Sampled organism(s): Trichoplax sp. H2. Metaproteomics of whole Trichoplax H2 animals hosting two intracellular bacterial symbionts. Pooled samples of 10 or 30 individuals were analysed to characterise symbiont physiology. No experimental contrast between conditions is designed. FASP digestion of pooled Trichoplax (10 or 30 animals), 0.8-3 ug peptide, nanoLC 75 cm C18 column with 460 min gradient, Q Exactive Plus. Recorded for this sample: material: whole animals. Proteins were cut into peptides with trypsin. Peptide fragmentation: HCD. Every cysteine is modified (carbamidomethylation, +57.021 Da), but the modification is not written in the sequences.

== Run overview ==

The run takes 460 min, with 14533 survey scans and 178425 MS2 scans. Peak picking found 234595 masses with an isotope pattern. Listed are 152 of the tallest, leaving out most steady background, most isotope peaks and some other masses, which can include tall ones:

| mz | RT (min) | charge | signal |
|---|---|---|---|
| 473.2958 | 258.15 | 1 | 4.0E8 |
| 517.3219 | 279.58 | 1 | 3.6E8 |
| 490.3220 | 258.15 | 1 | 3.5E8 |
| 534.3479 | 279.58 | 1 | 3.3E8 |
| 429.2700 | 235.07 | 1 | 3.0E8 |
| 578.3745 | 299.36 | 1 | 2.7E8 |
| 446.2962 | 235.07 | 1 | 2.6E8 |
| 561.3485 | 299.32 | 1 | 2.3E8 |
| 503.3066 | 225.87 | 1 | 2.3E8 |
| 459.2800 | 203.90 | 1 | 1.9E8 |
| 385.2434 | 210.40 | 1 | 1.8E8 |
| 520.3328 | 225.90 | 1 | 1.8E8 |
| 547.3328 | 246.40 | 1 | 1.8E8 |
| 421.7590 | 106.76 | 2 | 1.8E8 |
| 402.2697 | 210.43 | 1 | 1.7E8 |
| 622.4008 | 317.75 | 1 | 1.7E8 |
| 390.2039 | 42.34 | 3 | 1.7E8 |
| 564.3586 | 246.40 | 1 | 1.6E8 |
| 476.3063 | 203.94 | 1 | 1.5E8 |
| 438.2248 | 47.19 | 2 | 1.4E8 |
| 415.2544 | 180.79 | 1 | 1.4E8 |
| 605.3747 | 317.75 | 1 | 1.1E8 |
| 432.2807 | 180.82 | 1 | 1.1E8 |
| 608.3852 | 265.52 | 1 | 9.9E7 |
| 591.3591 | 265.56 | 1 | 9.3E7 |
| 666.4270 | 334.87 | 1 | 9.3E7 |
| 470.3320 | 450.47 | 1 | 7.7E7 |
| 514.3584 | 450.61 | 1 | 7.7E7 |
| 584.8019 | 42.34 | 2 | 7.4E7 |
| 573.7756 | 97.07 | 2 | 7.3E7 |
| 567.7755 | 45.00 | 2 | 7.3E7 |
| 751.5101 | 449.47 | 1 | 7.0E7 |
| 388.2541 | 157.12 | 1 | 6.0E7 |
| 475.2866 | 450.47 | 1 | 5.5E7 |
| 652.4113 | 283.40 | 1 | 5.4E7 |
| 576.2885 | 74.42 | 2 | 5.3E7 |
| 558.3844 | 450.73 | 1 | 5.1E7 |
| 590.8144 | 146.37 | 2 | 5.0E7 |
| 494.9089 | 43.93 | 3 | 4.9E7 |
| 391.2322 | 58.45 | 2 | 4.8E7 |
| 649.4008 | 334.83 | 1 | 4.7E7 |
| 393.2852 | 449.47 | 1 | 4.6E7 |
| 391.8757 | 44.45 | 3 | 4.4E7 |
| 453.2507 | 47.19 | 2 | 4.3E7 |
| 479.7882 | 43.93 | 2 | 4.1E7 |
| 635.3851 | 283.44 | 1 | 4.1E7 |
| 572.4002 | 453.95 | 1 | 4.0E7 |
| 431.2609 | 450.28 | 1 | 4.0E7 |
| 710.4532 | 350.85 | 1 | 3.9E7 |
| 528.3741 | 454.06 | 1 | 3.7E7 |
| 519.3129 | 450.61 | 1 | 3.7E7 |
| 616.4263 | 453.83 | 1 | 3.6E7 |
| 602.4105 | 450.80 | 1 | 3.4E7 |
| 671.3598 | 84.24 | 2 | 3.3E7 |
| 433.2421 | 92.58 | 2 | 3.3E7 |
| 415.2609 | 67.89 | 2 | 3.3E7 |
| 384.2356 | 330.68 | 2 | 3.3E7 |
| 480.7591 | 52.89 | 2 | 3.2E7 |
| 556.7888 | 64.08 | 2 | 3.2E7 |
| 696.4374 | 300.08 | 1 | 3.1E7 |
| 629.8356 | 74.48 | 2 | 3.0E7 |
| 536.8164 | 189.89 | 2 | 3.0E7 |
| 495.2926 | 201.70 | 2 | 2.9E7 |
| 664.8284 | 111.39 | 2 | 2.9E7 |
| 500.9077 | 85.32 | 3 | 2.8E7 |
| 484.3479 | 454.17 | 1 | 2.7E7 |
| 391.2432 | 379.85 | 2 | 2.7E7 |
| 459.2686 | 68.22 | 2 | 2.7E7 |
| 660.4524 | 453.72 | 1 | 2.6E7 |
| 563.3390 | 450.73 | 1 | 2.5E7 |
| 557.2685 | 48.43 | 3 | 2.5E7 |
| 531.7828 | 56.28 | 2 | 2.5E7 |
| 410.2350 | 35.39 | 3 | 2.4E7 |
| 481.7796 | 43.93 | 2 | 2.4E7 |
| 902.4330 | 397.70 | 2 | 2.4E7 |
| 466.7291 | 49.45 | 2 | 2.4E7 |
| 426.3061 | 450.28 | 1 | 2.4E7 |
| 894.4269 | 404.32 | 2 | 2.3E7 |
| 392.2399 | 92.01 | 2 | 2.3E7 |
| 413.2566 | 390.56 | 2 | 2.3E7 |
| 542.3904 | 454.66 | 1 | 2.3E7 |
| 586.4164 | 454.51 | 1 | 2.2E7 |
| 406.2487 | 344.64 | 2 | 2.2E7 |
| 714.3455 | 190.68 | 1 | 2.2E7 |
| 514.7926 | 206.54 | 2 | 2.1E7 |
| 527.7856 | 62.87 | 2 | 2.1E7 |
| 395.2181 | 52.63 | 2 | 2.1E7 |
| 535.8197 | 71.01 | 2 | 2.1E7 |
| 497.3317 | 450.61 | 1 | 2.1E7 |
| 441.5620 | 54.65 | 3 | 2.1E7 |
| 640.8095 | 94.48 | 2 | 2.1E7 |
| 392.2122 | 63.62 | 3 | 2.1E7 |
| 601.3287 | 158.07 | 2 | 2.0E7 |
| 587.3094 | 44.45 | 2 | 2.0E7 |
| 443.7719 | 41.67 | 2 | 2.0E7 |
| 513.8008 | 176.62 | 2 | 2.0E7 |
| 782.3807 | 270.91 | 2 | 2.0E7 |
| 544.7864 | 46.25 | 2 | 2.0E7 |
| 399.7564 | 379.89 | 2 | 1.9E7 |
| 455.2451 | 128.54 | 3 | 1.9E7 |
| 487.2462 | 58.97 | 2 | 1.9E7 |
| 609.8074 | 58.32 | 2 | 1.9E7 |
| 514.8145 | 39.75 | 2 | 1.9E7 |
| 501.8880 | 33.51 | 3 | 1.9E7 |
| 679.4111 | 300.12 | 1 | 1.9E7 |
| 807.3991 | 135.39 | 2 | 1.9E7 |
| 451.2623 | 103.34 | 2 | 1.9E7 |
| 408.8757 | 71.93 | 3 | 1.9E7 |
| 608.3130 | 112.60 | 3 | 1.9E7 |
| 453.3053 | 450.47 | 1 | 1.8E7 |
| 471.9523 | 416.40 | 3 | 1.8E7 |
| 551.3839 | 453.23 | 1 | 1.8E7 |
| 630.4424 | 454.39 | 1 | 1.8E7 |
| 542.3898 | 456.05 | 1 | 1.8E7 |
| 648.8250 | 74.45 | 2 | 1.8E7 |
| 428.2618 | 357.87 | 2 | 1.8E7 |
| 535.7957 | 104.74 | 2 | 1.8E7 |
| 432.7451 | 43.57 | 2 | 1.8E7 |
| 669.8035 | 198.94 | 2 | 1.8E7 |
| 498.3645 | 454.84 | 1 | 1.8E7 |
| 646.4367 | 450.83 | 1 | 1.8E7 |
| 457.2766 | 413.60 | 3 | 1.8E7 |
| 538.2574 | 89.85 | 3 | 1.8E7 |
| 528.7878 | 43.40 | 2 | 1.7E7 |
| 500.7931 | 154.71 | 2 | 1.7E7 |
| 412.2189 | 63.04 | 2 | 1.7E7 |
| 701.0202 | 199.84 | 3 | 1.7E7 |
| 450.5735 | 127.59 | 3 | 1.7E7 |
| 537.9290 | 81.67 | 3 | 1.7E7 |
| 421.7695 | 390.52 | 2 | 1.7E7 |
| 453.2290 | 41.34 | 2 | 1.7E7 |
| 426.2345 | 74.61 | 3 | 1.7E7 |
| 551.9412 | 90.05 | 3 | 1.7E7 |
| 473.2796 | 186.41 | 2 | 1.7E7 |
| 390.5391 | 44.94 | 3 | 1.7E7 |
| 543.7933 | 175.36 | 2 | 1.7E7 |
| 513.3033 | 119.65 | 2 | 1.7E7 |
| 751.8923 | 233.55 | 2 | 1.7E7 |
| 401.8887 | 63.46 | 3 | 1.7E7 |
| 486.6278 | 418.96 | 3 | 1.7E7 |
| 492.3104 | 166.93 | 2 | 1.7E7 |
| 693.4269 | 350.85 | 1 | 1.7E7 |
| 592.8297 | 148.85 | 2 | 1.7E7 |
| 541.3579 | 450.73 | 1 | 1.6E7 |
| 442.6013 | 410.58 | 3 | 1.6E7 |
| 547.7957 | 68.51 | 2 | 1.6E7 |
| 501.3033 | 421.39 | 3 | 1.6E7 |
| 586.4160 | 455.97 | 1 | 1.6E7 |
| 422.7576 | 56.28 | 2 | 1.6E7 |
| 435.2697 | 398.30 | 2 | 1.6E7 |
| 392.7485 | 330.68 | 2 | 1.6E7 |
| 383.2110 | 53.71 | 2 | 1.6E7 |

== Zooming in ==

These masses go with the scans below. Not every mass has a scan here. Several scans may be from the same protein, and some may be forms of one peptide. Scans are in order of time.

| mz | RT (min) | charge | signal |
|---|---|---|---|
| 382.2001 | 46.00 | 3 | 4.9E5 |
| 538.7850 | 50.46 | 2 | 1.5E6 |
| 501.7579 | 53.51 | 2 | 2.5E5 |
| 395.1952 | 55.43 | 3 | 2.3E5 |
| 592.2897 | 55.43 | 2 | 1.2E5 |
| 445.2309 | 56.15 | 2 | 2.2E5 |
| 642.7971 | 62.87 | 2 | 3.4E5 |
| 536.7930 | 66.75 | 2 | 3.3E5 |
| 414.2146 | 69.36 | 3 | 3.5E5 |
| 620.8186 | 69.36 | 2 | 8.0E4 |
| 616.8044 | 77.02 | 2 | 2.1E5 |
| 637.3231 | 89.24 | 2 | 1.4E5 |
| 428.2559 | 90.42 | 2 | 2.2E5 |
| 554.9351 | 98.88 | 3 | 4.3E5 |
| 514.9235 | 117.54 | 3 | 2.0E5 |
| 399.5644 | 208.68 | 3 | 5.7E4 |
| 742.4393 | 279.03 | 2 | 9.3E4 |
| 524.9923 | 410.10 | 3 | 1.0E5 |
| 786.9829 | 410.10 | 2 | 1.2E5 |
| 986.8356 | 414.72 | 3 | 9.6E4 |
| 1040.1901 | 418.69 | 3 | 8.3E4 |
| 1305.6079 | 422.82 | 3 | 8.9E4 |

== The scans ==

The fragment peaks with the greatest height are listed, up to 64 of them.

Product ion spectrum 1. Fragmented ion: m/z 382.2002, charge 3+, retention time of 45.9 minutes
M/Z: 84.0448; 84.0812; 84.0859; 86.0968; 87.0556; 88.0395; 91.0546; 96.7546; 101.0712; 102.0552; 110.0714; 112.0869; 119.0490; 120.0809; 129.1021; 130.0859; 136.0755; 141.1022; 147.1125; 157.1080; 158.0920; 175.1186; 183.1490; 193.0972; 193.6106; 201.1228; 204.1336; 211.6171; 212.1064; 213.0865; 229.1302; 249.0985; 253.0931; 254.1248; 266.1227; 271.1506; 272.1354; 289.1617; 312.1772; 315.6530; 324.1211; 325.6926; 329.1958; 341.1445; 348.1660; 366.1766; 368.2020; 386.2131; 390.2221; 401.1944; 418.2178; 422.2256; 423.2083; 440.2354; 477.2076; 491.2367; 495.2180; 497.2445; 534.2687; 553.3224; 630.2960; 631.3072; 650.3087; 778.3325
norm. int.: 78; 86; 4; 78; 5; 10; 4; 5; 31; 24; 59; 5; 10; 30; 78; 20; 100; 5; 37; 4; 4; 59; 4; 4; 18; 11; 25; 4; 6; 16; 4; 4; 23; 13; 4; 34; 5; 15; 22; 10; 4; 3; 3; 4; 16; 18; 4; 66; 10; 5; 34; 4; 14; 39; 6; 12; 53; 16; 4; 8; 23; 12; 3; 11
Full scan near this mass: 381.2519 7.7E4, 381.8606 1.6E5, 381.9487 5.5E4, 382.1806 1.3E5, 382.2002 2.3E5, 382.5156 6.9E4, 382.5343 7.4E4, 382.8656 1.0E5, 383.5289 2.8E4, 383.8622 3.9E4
Candidate: HDIEPLQHR
Assignment confidence: 0.99
From: C2 domain-containing protein (TRIADDRAFT_29988, B3S6Q5, Trichoplax adhaerens)
Annotated peaks:
84.04 immonium E-H2O
86.10 immonium L/I
88.04 immonium D
101.07 immonium Q
102.06 immonium E
110.07 immonium H
112.09 immonium R-NH3
157.11 y1-H2O
158.09 y1-NH3
175.12 y1
212.11 y3-NH3++
253.09 b2
312.18 y2
325.69 y5++
348.17 b3-H2O
366.18 b3
422.23 y3-H2O
423.21 y3-NH3
440.24 y3
477.21 b4-H2O
495.22 b4
553.32 y4

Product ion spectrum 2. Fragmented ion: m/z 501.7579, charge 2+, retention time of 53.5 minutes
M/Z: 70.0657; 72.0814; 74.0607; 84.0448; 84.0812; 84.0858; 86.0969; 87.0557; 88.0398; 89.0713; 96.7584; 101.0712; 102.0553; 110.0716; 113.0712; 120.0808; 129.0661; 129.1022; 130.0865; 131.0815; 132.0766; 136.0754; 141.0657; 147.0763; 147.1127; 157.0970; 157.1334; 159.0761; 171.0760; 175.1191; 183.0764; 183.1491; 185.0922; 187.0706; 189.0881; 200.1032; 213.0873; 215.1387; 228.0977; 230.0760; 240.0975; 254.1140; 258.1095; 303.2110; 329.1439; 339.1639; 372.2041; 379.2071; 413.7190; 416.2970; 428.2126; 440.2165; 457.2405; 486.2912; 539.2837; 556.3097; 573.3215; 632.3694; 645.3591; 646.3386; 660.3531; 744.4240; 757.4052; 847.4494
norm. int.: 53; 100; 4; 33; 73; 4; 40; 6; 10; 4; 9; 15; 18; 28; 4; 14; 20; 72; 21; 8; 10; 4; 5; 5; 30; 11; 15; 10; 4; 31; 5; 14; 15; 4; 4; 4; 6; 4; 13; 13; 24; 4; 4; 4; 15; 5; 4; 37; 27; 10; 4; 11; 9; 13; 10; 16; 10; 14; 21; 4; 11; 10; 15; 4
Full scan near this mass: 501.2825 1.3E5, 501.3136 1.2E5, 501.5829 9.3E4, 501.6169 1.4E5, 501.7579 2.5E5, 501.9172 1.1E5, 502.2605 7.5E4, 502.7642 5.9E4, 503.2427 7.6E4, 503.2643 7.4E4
Candidate: ASSPSSPLEK
Assignment confidence: 0.99
From: Rho guanine nucleotide exchange factor 11 (TRIADDRAFT_62108, B3SCV3, Trichoplax adhaerens)
Annotated peaks:
70.07 immonium P
84.04 immonium E-H2O
84.08 immonium K-NH3
86.10 immonium L/I
102.06 immonium E
129.10 y1-H2O
130.09 y1-NH3
131.08 a2
141.07 b2-H2O
147.11 y1
159.08 b2
228.10 b3-H2O
379.21 y7++
413.72 y8-H2O++
486.29 y4
573.32 y5
660.35 y6
757.41 y7

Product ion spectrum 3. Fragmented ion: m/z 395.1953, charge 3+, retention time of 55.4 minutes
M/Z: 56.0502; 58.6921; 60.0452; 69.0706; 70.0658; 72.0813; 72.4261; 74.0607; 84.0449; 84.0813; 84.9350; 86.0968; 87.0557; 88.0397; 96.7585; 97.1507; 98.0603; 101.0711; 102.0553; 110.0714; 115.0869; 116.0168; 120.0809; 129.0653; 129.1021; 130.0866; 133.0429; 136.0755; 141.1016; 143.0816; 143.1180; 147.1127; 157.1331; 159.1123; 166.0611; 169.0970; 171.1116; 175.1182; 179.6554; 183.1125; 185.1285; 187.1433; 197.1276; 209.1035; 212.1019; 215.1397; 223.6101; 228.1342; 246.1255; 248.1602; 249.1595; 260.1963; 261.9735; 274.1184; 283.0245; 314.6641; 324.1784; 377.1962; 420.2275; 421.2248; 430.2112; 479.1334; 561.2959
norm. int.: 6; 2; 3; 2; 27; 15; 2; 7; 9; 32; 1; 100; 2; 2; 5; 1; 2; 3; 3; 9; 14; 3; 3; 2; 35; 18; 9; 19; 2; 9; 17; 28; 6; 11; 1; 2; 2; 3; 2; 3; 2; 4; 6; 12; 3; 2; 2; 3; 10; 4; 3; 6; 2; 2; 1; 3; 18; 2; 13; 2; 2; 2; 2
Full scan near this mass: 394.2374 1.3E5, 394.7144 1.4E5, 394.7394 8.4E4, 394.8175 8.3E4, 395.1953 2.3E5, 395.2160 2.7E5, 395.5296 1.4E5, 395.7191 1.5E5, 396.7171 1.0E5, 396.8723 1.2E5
Candidate: AHPANCICLK
Assignment confidence: 0.95
From: Uncharacterized protein (TRIADDRAFT_20906, B3RNZ7, Trichoplax adhaerens)
Annotated peaks:
70.07 immonium P
74.06 y1++
84.08 immonium K-NH3
86.10 immonium L/I
87.06 immonium N
110.07 immonium H
129.10 y1-H2O
130.09 y1-NH3
133.04 immonium C(cam)
141.10 int PA-CO
147.11 y1
169.10 int PA
209.10 b2
246.13 b5++
260.20 y2
377.20 b4
420.23 y3

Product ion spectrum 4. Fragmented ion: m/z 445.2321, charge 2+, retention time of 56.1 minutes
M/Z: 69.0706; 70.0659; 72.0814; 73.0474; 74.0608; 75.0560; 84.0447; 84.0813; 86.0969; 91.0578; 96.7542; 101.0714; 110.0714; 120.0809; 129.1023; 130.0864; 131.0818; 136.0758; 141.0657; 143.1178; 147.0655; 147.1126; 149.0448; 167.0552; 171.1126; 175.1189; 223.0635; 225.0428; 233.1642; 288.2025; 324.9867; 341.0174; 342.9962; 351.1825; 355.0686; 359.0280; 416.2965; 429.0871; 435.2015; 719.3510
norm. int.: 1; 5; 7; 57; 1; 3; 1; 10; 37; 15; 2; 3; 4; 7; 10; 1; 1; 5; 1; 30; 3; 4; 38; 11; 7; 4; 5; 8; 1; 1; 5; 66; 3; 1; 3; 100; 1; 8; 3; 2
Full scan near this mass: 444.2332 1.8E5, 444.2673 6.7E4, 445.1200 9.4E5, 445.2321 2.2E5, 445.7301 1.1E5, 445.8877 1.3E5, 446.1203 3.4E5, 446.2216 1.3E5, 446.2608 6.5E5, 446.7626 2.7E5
Candidate: GIGNICQK
Assignment confidence: 0.90
From: L-serine ammonia-lyase (TRIADDRAFT_28057, B3S1X5, Trichoplax adhaerens)
Annotated peaks:
84.04 immonium Q-NH3
84.08 immonium K-NH3
86.10 immonium L/I
101.07 immonium Q
129.10 y1-H2O
130.09 y1-NH3
143.12 a2
147.11 y1
171.11 b2
435.20 y3
719.35 y6

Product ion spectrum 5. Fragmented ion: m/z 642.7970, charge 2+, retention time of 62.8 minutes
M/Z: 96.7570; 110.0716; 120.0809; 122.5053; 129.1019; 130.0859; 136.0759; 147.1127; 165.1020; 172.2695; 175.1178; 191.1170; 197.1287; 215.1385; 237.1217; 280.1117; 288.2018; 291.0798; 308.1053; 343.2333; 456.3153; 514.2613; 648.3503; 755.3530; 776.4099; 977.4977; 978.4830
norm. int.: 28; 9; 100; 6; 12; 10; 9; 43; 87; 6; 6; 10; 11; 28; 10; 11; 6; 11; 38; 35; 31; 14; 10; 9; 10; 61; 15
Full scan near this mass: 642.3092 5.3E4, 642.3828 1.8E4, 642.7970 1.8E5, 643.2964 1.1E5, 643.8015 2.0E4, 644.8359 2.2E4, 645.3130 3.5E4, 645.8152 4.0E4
Candidate: FCSNQSTALEK
Assignment confidence: 0.90
From: Rho guanine nucleotide exchange factor 11 (TRIADDRAFT_62108, B3SCV3, Trichoplax adhaerens)
Annotated peaks:
120.08 immonium F
129.10 y1-H2O
130.09 y1-NH3
147.11 y1
280.11 a2
308.11 b2
648.35 y6
776.41 y7
977.50 y9

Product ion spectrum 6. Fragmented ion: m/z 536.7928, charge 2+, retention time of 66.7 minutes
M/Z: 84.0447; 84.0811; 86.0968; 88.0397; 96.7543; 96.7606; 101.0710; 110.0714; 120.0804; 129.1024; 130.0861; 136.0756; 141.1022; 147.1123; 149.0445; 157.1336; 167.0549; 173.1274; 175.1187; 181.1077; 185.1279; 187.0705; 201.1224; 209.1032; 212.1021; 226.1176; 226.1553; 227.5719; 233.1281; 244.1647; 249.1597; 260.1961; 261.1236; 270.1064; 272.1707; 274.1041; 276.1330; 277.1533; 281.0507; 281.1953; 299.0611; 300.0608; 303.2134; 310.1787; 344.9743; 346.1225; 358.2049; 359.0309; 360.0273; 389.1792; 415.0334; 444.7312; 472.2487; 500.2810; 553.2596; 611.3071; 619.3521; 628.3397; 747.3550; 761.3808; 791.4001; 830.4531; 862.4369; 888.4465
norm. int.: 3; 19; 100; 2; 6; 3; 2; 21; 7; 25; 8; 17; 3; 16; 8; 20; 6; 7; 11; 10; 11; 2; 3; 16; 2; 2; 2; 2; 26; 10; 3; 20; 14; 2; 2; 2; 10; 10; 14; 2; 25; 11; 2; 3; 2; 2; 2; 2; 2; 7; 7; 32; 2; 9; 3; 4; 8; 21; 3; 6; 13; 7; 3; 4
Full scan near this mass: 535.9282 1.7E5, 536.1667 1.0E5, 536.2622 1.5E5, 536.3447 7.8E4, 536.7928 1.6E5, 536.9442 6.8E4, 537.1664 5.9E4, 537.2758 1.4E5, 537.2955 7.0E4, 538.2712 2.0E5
Candidate: IAPYQAANPK
Assignment confidence: 0.99
From: xanthine dehydrogenase (TRIADDRAFT_26553, B3S0Q8, Trichoplax adhaerens)
Annotated peaks:
84.04 immonium Q-NH3
84.08 immonium K-NH3
86.10 immonium L/I
101.07 immonium Q
129.10 y1-H2O
130.09 y1-NH3
136.08 immonium Y
147.11 y1
157.13 a2
185.13 b2
212.10 int NP
226.16 y2-H2O
233.13 int PY-CO
244.16 y2
261.12 int PY
358.20 y3
389.18 int PYQ
444.73 y8++
500.28 y5
611.31 y6-NH3
628.34 y6
791.40 y7
888.45 y8

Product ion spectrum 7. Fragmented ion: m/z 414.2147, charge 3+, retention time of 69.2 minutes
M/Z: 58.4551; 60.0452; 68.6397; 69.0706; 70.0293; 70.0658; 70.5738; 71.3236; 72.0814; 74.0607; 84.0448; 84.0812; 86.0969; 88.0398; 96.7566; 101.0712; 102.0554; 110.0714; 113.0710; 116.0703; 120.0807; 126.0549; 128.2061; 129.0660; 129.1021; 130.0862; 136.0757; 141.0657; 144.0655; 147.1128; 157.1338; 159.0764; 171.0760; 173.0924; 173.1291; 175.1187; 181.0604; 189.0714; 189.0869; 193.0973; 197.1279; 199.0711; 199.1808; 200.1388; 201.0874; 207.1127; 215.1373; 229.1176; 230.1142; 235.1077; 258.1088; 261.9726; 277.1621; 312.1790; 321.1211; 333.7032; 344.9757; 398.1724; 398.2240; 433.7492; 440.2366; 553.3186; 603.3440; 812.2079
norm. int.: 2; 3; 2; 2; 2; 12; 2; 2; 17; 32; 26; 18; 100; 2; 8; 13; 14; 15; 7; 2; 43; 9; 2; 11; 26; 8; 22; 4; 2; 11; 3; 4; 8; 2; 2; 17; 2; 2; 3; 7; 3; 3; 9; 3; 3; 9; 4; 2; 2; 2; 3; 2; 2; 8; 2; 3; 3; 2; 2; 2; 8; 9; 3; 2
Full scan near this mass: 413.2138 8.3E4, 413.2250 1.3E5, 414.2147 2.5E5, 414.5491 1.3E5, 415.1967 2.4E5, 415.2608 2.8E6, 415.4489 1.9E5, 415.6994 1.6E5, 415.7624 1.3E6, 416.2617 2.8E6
Candidate: ESTGAEILQHR
Assignment confidence: 0.99
From: Methyltransferase type 11 domain-containing protein (TRIADDRAFT_60934, B3S9J8, Trichoplax adhaerens)
Annotated peaks:
60.05 immonium S
74.06 immonium T
84.04 immonium E-H2O
86.10 immonium L/I
101.07 immonium Q
102.06 a1
110.07 immonium H
175.12 y1
189.09 a2
199.07 b2-H2O
230.11 int TGA
258.11 int GAE
277.16 y4++
312.18 y2
333.70 y5++
398.22 y6++
433.75 y7++
440.24 y3
553.32 y4

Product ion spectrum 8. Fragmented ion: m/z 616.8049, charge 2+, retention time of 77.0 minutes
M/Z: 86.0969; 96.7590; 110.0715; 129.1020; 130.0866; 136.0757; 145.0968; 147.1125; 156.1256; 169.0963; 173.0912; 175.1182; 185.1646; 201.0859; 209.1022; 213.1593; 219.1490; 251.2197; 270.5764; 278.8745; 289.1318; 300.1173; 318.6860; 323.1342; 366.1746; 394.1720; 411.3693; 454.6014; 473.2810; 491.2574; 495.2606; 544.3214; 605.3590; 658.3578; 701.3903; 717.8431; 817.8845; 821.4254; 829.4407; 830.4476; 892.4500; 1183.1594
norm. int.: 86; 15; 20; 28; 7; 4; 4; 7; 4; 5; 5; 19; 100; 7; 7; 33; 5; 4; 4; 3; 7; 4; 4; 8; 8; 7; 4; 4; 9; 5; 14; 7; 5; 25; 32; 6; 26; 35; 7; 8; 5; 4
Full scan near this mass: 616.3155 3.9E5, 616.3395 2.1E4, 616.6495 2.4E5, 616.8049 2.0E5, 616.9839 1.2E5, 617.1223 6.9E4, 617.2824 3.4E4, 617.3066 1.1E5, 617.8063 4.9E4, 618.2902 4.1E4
Candidate: EGGPAYNAGIQR
Assignment confidence: 0.99
From: Rho guanine nucleotide exchange factor 11 (TRIADDRAFT_62108, B3SCV3, Trichoplax adhaerens)
Annotated peaks:
86.10 immonium L/I
136.08 immonium Y
175.12 y1
323.13 b4-H2O
394.17 b5-H2O
473.28 y4
495.26 y9++
544.32 y5
658.36 y6
821.43 y7
892.45 y8

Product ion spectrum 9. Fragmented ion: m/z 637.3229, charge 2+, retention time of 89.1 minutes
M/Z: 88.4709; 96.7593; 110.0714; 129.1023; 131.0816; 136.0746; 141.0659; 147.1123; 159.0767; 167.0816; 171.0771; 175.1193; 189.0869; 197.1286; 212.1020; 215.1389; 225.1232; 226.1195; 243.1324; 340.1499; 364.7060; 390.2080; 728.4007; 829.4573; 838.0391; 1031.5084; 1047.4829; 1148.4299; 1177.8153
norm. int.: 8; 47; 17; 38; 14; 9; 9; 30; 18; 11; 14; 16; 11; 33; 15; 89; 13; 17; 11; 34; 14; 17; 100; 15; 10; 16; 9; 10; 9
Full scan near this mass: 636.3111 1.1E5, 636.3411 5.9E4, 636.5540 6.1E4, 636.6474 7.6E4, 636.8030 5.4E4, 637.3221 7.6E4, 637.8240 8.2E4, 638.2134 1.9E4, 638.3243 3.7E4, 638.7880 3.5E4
Candidate: EIDSTPQISQR
Assignment confidence: 0.99
From: Rho guanine nucleotide exchange factor 11 (TRIADDRAFT_62108, B3SCV3, Trichoplax adhaerens)
Annotated peaks:
171.08 int ST-H2O
175.12 y1
189.09 int ST
215.14 a2
225.12 b2-H2O
226.12 int PQ
243.13 b2
340.15 b3-H2O
364.71 y6++
390.21 y3
728.40 y6
829.46 y7
1031.51 y9

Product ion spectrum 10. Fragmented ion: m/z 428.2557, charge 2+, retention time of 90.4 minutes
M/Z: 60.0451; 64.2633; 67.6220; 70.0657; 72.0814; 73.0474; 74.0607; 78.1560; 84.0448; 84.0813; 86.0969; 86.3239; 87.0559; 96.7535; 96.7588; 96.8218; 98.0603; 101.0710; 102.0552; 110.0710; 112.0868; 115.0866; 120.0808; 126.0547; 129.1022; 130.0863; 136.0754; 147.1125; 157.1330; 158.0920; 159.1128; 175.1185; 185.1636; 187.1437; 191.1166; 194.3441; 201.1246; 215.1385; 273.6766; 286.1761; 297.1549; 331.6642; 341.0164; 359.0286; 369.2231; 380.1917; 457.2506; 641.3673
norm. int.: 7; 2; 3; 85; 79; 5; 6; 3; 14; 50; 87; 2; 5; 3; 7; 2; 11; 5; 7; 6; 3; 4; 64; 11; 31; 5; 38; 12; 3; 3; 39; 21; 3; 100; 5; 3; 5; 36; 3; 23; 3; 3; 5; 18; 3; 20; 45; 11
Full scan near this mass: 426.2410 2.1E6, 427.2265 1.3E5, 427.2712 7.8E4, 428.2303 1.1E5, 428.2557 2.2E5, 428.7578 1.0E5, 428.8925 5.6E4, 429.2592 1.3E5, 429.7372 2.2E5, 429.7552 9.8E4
Candidate: TLAIPANR
Assignment confidence: 0.25
From: xanthine dehydrogenase (TRIADDRAFT_26553, B3S0Q8, Trichoplax adhaerens), if the peptide is right
Annotated peaks:
70.07 immonium P
74.06 a1
86.10 immonium L/I
87.06 immonium N
112.09 immonium R-NH3
158.09 y1-NH3
175.12 y1
187.14 a2
215.14 b2
286.18 b3
457.25 y4
641.37 y6

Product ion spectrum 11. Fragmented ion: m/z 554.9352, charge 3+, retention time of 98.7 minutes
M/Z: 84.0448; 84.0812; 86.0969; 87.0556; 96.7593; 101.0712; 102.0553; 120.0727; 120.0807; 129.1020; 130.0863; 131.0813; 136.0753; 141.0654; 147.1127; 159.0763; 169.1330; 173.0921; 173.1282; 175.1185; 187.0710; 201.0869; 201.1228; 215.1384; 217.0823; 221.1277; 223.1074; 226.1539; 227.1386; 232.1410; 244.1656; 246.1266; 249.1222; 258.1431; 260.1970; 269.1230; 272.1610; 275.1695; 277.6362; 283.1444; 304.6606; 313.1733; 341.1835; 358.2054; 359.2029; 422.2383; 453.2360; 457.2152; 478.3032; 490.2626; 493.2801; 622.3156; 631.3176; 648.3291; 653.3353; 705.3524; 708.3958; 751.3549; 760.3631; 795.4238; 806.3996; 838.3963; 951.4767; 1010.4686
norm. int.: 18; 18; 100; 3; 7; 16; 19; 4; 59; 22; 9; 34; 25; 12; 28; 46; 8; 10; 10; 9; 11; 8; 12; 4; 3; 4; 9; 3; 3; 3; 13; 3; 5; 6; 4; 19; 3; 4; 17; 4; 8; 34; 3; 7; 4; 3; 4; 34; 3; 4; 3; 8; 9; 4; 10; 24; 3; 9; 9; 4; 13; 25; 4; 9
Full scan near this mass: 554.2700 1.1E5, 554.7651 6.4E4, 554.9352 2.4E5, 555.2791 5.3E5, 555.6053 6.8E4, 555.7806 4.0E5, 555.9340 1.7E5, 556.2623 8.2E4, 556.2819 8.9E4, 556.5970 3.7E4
Candidate: ADRNPVSYECINPK
Assignment confidence: 0.99
From: C2 domain-containing protein (TRIADDRAFT_29988, B3S6Q5, Trichoplax adhaerens)
Annotated peaks:
84.04 immonium E-H2O
84.08 immonium K-NH3
86.10 immonium L/I
87.06 immonium N
102.06 immonium E
129.10 y1-H2O
130.09 y1-NH3
136.08 immonium Y
147.11 y1
159.08 a2
187.07 b2
226.15 y2-H2O
227.14 y2-NH3
244.17 y2
269.12 b5-NH3++
277.64 b5++
341.18 y3-NH3
358.21 y3
457.22 b4
631.32 y5
653.34 b6
760.36 y6
1010.47 y8

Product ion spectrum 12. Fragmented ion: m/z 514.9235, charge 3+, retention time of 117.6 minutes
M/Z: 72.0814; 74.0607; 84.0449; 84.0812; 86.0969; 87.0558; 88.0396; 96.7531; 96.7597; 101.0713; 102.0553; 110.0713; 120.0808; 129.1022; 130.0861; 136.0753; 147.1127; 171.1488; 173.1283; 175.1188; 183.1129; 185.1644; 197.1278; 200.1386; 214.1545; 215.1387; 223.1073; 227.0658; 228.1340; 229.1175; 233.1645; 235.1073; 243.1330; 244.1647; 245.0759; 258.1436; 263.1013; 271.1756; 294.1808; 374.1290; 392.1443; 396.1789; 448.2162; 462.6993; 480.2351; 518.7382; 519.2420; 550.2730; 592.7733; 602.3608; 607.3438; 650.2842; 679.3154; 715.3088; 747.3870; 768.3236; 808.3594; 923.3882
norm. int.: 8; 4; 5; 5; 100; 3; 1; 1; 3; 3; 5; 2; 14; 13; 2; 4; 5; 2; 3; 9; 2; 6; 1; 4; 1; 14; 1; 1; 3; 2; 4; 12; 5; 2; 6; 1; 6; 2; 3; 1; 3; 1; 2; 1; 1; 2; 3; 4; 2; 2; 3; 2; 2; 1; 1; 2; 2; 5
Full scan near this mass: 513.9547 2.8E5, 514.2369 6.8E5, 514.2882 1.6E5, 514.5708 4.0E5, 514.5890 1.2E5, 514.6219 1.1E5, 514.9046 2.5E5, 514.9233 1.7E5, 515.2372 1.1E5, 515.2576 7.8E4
Candidate: SLDHSNNPAIAEFK
Assignment confidence: 0.90
From: Rho guanine nucleotide exchange factor 11 (TRIADDRAFT_62108, B3SCV3, Trichoplax adhaerens)
Annotated peaks:
74.06 y1++
84.04 immonium E-H2O
84.08 immonium K-NH3
86.10 immonium L/I
87.06 immonium N
88.04 immonium D
102.06 immonium E
110.07 immonium H
120.08 immonium F
129.10 y1-H2O
130.09 y1-NH3
147.11 y1
173.13 a2
183.11 b2-H2O
229.12 int LD
294.18 y2
448.22 y12+++
607.34 y5
768.32 b7
Probable co-eluting peptide: IEDFIDEESCKR/3 at m/z 514.24, with y1 175.12, b2 243.13, y4 550.27, y5 679.32, y6 808.36, y7 923.39

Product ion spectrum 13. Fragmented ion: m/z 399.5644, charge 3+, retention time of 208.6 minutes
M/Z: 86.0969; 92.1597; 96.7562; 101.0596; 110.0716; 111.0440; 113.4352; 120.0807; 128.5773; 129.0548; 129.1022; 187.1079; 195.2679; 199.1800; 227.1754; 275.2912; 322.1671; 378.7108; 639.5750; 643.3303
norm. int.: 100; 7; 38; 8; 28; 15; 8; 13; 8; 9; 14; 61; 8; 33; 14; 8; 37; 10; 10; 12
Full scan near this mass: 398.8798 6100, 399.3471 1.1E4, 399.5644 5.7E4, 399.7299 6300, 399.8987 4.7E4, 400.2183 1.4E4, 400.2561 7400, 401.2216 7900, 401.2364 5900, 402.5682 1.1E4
Candidate: DVILLHSFPR
Assignment confidence: 0.60
From: GST N-terminal domain-containing protein (TRIADDRAFT_29295, B3S5C1, Trichoplax adhaerens), if the peptide is right
Annotated peaks:
86.10 immonium L/I
110.07 immonium H
120.08 immonium F
187.11 a2
199.18 int IL-CO
227.18 int IL
322.17 y5++
378.71 y6++
643.33 y5

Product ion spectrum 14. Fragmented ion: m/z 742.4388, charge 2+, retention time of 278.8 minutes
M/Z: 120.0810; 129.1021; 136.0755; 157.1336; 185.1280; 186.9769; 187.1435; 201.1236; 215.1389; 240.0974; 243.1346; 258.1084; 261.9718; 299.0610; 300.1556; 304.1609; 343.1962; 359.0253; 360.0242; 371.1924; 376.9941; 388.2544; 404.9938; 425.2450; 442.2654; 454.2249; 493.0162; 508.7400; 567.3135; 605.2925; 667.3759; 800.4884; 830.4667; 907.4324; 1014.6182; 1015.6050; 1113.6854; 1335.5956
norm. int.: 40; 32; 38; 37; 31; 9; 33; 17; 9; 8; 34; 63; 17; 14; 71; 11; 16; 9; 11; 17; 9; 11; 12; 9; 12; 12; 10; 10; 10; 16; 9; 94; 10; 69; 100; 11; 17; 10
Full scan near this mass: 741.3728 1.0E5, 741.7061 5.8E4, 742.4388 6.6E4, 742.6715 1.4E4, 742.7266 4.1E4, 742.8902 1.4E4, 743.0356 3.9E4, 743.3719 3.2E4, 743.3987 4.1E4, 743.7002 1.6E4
Candidate: AGELVTLPTITGIAK
Assignment confidence: 0.90
From: L-serine ammonia-lyase (TRIADDRAFT_28057, B3S1X5, Trichoplax adhaerens)
Annotated peaks:
129.10 y1-H2O
201.12 y2-NH3
240.10 b3-H2O
258.11 b3
300.16 int GEL
343.20 a4
371.19 b4
388.25 y4
800.49 y8
1014.62 y10
1113.69 y11

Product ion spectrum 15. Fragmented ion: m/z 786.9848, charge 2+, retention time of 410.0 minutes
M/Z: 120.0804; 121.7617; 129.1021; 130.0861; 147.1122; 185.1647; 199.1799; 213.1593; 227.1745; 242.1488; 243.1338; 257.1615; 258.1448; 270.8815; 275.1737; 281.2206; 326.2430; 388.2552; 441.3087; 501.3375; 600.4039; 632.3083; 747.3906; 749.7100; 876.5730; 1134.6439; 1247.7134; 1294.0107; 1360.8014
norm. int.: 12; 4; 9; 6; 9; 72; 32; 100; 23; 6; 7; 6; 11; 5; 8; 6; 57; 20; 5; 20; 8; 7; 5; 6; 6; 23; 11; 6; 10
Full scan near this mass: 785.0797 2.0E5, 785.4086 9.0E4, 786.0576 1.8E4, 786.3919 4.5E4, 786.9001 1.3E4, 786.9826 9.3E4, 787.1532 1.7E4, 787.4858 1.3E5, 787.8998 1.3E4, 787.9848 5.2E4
Candidate: VLLLEEYLVLLQK
Assignment confidence: 0.99
From: Rho guanine nucleotide exchange factor 11 (TRIADDRAFT_62108, B3SCV3, Trichoplax adhaerens)
Annotated peaks:
129.10 y1-H2O
130.09 y1-NH3
147.11 y1
185.16 a2
199.18 int LL-CO
213.16 b2
227.17 int LL
242.15 int LQ
243.13 int LE
257.16 y2-H2O
258.14 y2-NH3
275.17 y2
326.24 b3
388.26 y3
501.34 y4
600.40 y5
1134.64 y9
1247.71 y10
1360.80 y11

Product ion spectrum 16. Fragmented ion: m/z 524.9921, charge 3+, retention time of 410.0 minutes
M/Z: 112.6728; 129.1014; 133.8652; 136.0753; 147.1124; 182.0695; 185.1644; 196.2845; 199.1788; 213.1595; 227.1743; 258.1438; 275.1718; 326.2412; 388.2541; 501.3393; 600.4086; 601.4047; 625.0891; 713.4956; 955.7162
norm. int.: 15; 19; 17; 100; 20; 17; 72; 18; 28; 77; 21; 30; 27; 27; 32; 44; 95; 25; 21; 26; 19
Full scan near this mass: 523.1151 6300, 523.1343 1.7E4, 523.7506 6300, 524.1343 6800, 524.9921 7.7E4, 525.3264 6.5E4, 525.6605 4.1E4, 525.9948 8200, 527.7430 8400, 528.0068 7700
Same neutral mass as scan 15, in a different charge state and at about the same time. Recurring here: scan 15's b2, b3, y1, y2, y3, y4 and y5.
Candidate: VLLLEEYLVLLQK
Assignment confidence: 0.99
From: Rho guanine nucleotide exchange factor 11 (TRIADDRAFT_62108, B3SCV3, Trichoplax adhaerens)
Annotated peaks:
129.10 y1-H2O
136.08 immonium Y
147.11 y1
185.16 a2
199.18 int LL-CO
213.16 b2
227.17 int LL
258.14 y2-NH3
275.17 y2
326.24 b3
388.25 y3
501.34 y4
600.41 y5
713.50 y6

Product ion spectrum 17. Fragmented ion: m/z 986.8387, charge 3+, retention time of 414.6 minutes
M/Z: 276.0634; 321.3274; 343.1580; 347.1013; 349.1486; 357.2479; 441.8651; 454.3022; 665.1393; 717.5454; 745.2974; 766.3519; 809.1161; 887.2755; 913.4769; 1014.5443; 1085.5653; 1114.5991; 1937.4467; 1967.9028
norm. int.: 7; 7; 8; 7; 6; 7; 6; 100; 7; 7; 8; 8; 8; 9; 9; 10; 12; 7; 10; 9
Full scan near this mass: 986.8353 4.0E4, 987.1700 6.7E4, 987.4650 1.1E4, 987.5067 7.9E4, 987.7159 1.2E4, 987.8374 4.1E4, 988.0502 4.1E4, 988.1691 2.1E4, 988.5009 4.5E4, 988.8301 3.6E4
Candidate: GFGSPQGMLLTETILNDVATACDLPPLK
Assignment confidence: 0.60
From: xanthine dehydrogenase (TRIADDRAFT_26553, B3S0Q8, Trichoplax adhaerens), if the peptide is right
Annotated peaks:
276.06 int CD
343.16 int LND
347.10 int ACD
349.15 b4
357.25 y3
454.30 y4
745.30 b8-NH3
913.48 y8
1085.57 y10

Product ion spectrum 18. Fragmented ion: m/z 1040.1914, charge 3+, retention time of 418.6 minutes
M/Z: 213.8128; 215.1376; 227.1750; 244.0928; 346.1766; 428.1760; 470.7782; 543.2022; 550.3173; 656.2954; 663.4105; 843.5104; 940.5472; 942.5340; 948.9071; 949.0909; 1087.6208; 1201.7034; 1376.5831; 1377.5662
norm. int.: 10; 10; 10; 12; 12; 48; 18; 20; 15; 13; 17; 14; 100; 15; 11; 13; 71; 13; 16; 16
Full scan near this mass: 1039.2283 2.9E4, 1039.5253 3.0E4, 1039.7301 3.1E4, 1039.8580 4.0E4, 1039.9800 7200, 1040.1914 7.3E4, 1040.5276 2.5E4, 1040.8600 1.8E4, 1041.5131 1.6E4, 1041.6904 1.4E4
Candidate: LYSLSEFEEYDPSQDLIFPPELLIMK at M+2
Assignment confidence: 0.60
From: xanthine dehydrogenase (TRIADDRAFT_26553, B3S0Q8, Trichoplax adhaerens), if the peptide is right
Annotated peaks:
227.18 int LI
244.09 int QD
346.18 b3-H2O
428.18 int DPSQ
470.78 y8++
550.32 int PPELL
843.51 y7
940.55 y8
1087.62 y9
1376.58 b11

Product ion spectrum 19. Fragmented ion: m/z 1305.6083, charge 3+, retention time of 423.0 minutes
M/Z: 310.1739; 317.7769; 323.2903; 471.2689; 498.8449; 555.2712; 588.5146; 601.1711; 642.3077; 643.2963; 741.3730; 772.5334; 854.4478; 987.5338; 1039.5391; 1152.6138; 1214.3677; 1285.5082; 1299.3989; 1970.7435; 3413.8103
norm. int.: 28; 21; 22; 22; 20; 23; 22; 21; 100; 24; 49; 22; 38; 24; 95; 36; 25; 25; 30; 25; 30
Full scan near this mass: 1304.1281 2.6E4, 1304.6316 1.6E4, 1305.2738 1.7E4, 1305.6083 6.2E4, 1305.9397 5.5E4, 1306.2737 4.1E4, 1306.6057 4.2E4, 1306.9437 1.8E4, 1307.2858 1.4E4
Candidate: IAVYDIDNSTSTLDDDDFLGEMETTLGQIVSSGTYK at M+1
Assignment confidence: 0.60
From: C2 domain-containing protein (TRIADDRAFT_29988, B3S6Q5, Trichoplax adhaerens), if the peptide is right
Annotated peaks:
310.17 y2
555.27 y5
642.31 y6
741.37 y7
854.45 y8
1039.54 y10
1152.61 y11

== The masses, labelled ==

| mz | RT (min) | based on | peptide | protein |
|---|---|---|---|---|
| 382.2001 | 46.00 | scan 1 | HDIEPLQHR | C2 domain-containing protein (B3S6Q5) |
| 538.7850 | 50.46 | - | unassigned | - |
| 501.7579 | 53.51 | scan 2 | ASSPSSPLEK | Rho guanine nucleotide exchange factor 11 (B3SCV3) |
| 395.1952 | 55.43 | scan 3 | AHPANCICLK | Uncharacterized protein (B3RNZ7) |
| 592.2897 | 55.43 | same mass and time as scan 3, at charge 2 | AHPANCICLK | Uncharacterized protein (B3RNZ7) |
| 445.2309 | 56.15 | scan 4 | GIGNICQK | L-serine ammonia-lyase (B3S1X5) |
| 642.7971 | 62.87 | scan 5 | FCSNQSTALEK | Rho guanine nucleotide exchange factor 11 (B3SCV3) |
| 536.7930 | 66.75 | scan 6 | IAPYQAANPK | xanthine dehydrogenase (B3S0Q8) |
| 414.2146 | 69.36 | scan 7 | ESTGAEILQHR | Methyltransferase type 11 domain-containing protein (B3S9J8) |
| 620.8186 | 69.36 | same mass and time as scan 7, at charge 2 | ESTGAEILQHR | Methyltransferase type 11 domain-containing protein (B3S9J8) |
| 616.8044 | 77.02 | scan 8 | EGGPAYNAGIQR | Rho guanine nucleotide exchange factor 11 (B3SCV3) |
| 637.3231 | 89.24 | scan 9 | EIDSTPQISQR | Rho guanine nucleotide exchange factor 11 (B3SCV3) |
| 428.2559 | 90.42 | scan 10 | TLAIPANR (only a guess) | xanthine dehydrogenase (B3S0Q8), if the peptide is right |
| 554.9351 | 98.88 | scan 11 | ADRNPVSYECINPK | C2 domain-containing protein (B3S6Q5) |
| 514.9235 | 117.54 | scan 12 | SLDHSNNPAIAEFK | Rho guanine nucleotide exchange factor 11 (B3SCV3) |
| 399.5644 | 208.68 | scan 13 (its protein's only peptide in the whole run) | DVILLHSFPR (uncertain) | GST N-terminal domain-containing protein (B3S5C1), if the peptide is right (rests on one peptide) |
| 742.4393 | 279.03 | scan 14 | AGELVTLPTITGIAK | L-serine ammonia-lyase (B3S1X5) |
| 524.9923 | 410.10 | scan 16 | VLLLEEYLVLLQK | Rho guanine nucleotide exchange factor 11 (B3SCV3) |
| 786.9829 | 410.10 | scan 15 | VLLLEEYLVLLQK | Rho guanine nucleotide exchange factor 11 (B3SCV3) |
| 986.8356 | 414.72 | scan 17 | GFGSPQGMLLTETILNDVATACDLPPLK (uncertain) | xanthine dehydrogenase (B3S0Q8), if the peptide is right |
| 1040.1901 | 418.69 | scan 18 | LYSLSEFEEYDPSQDLIFPPELLIMK at M+2 (uncertain) | xanthine dehydrogenase (B3S0Q8), if the peptide is right |
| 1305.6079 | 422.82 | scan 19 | IAVYDIDNSTSTLDDDDFLGEMETTLGQIVSSGTYK at M+1 (uncertain) | C2 domain-containing protein (B3S6Q5), if the peptide is right |

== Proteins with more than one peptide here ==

- Scans 1 and 11: 2 peptides of C2 domain-containing protein (TRIADDRAFT_29988, B3S6Q5, Trichoplax adhaerens). These scans cover residues 243-256 and 524-532 of its 532 residues. Scan 19 may belong here too.
- Scans 2, 5, 8, 9, 12, 15 and 16: 6 peptides of Rho guanine nucleotide exchange factor 11 (TRIADDRAFT_62108, B3SCV3, Trichoplax adhaerens). These scans cover residues 48-59, 431-441, 464-473, 778-788, 890-903 and 932-944 of its 1385 residues.
- Scans 4 and 14: 2 peptides of L-serine ammonia-lyase (TRIADDRAFT_28057, B3S1X5, Trichoplax adhaerens). These scans cover residues 43-50 and 205-219 of its 319 residues.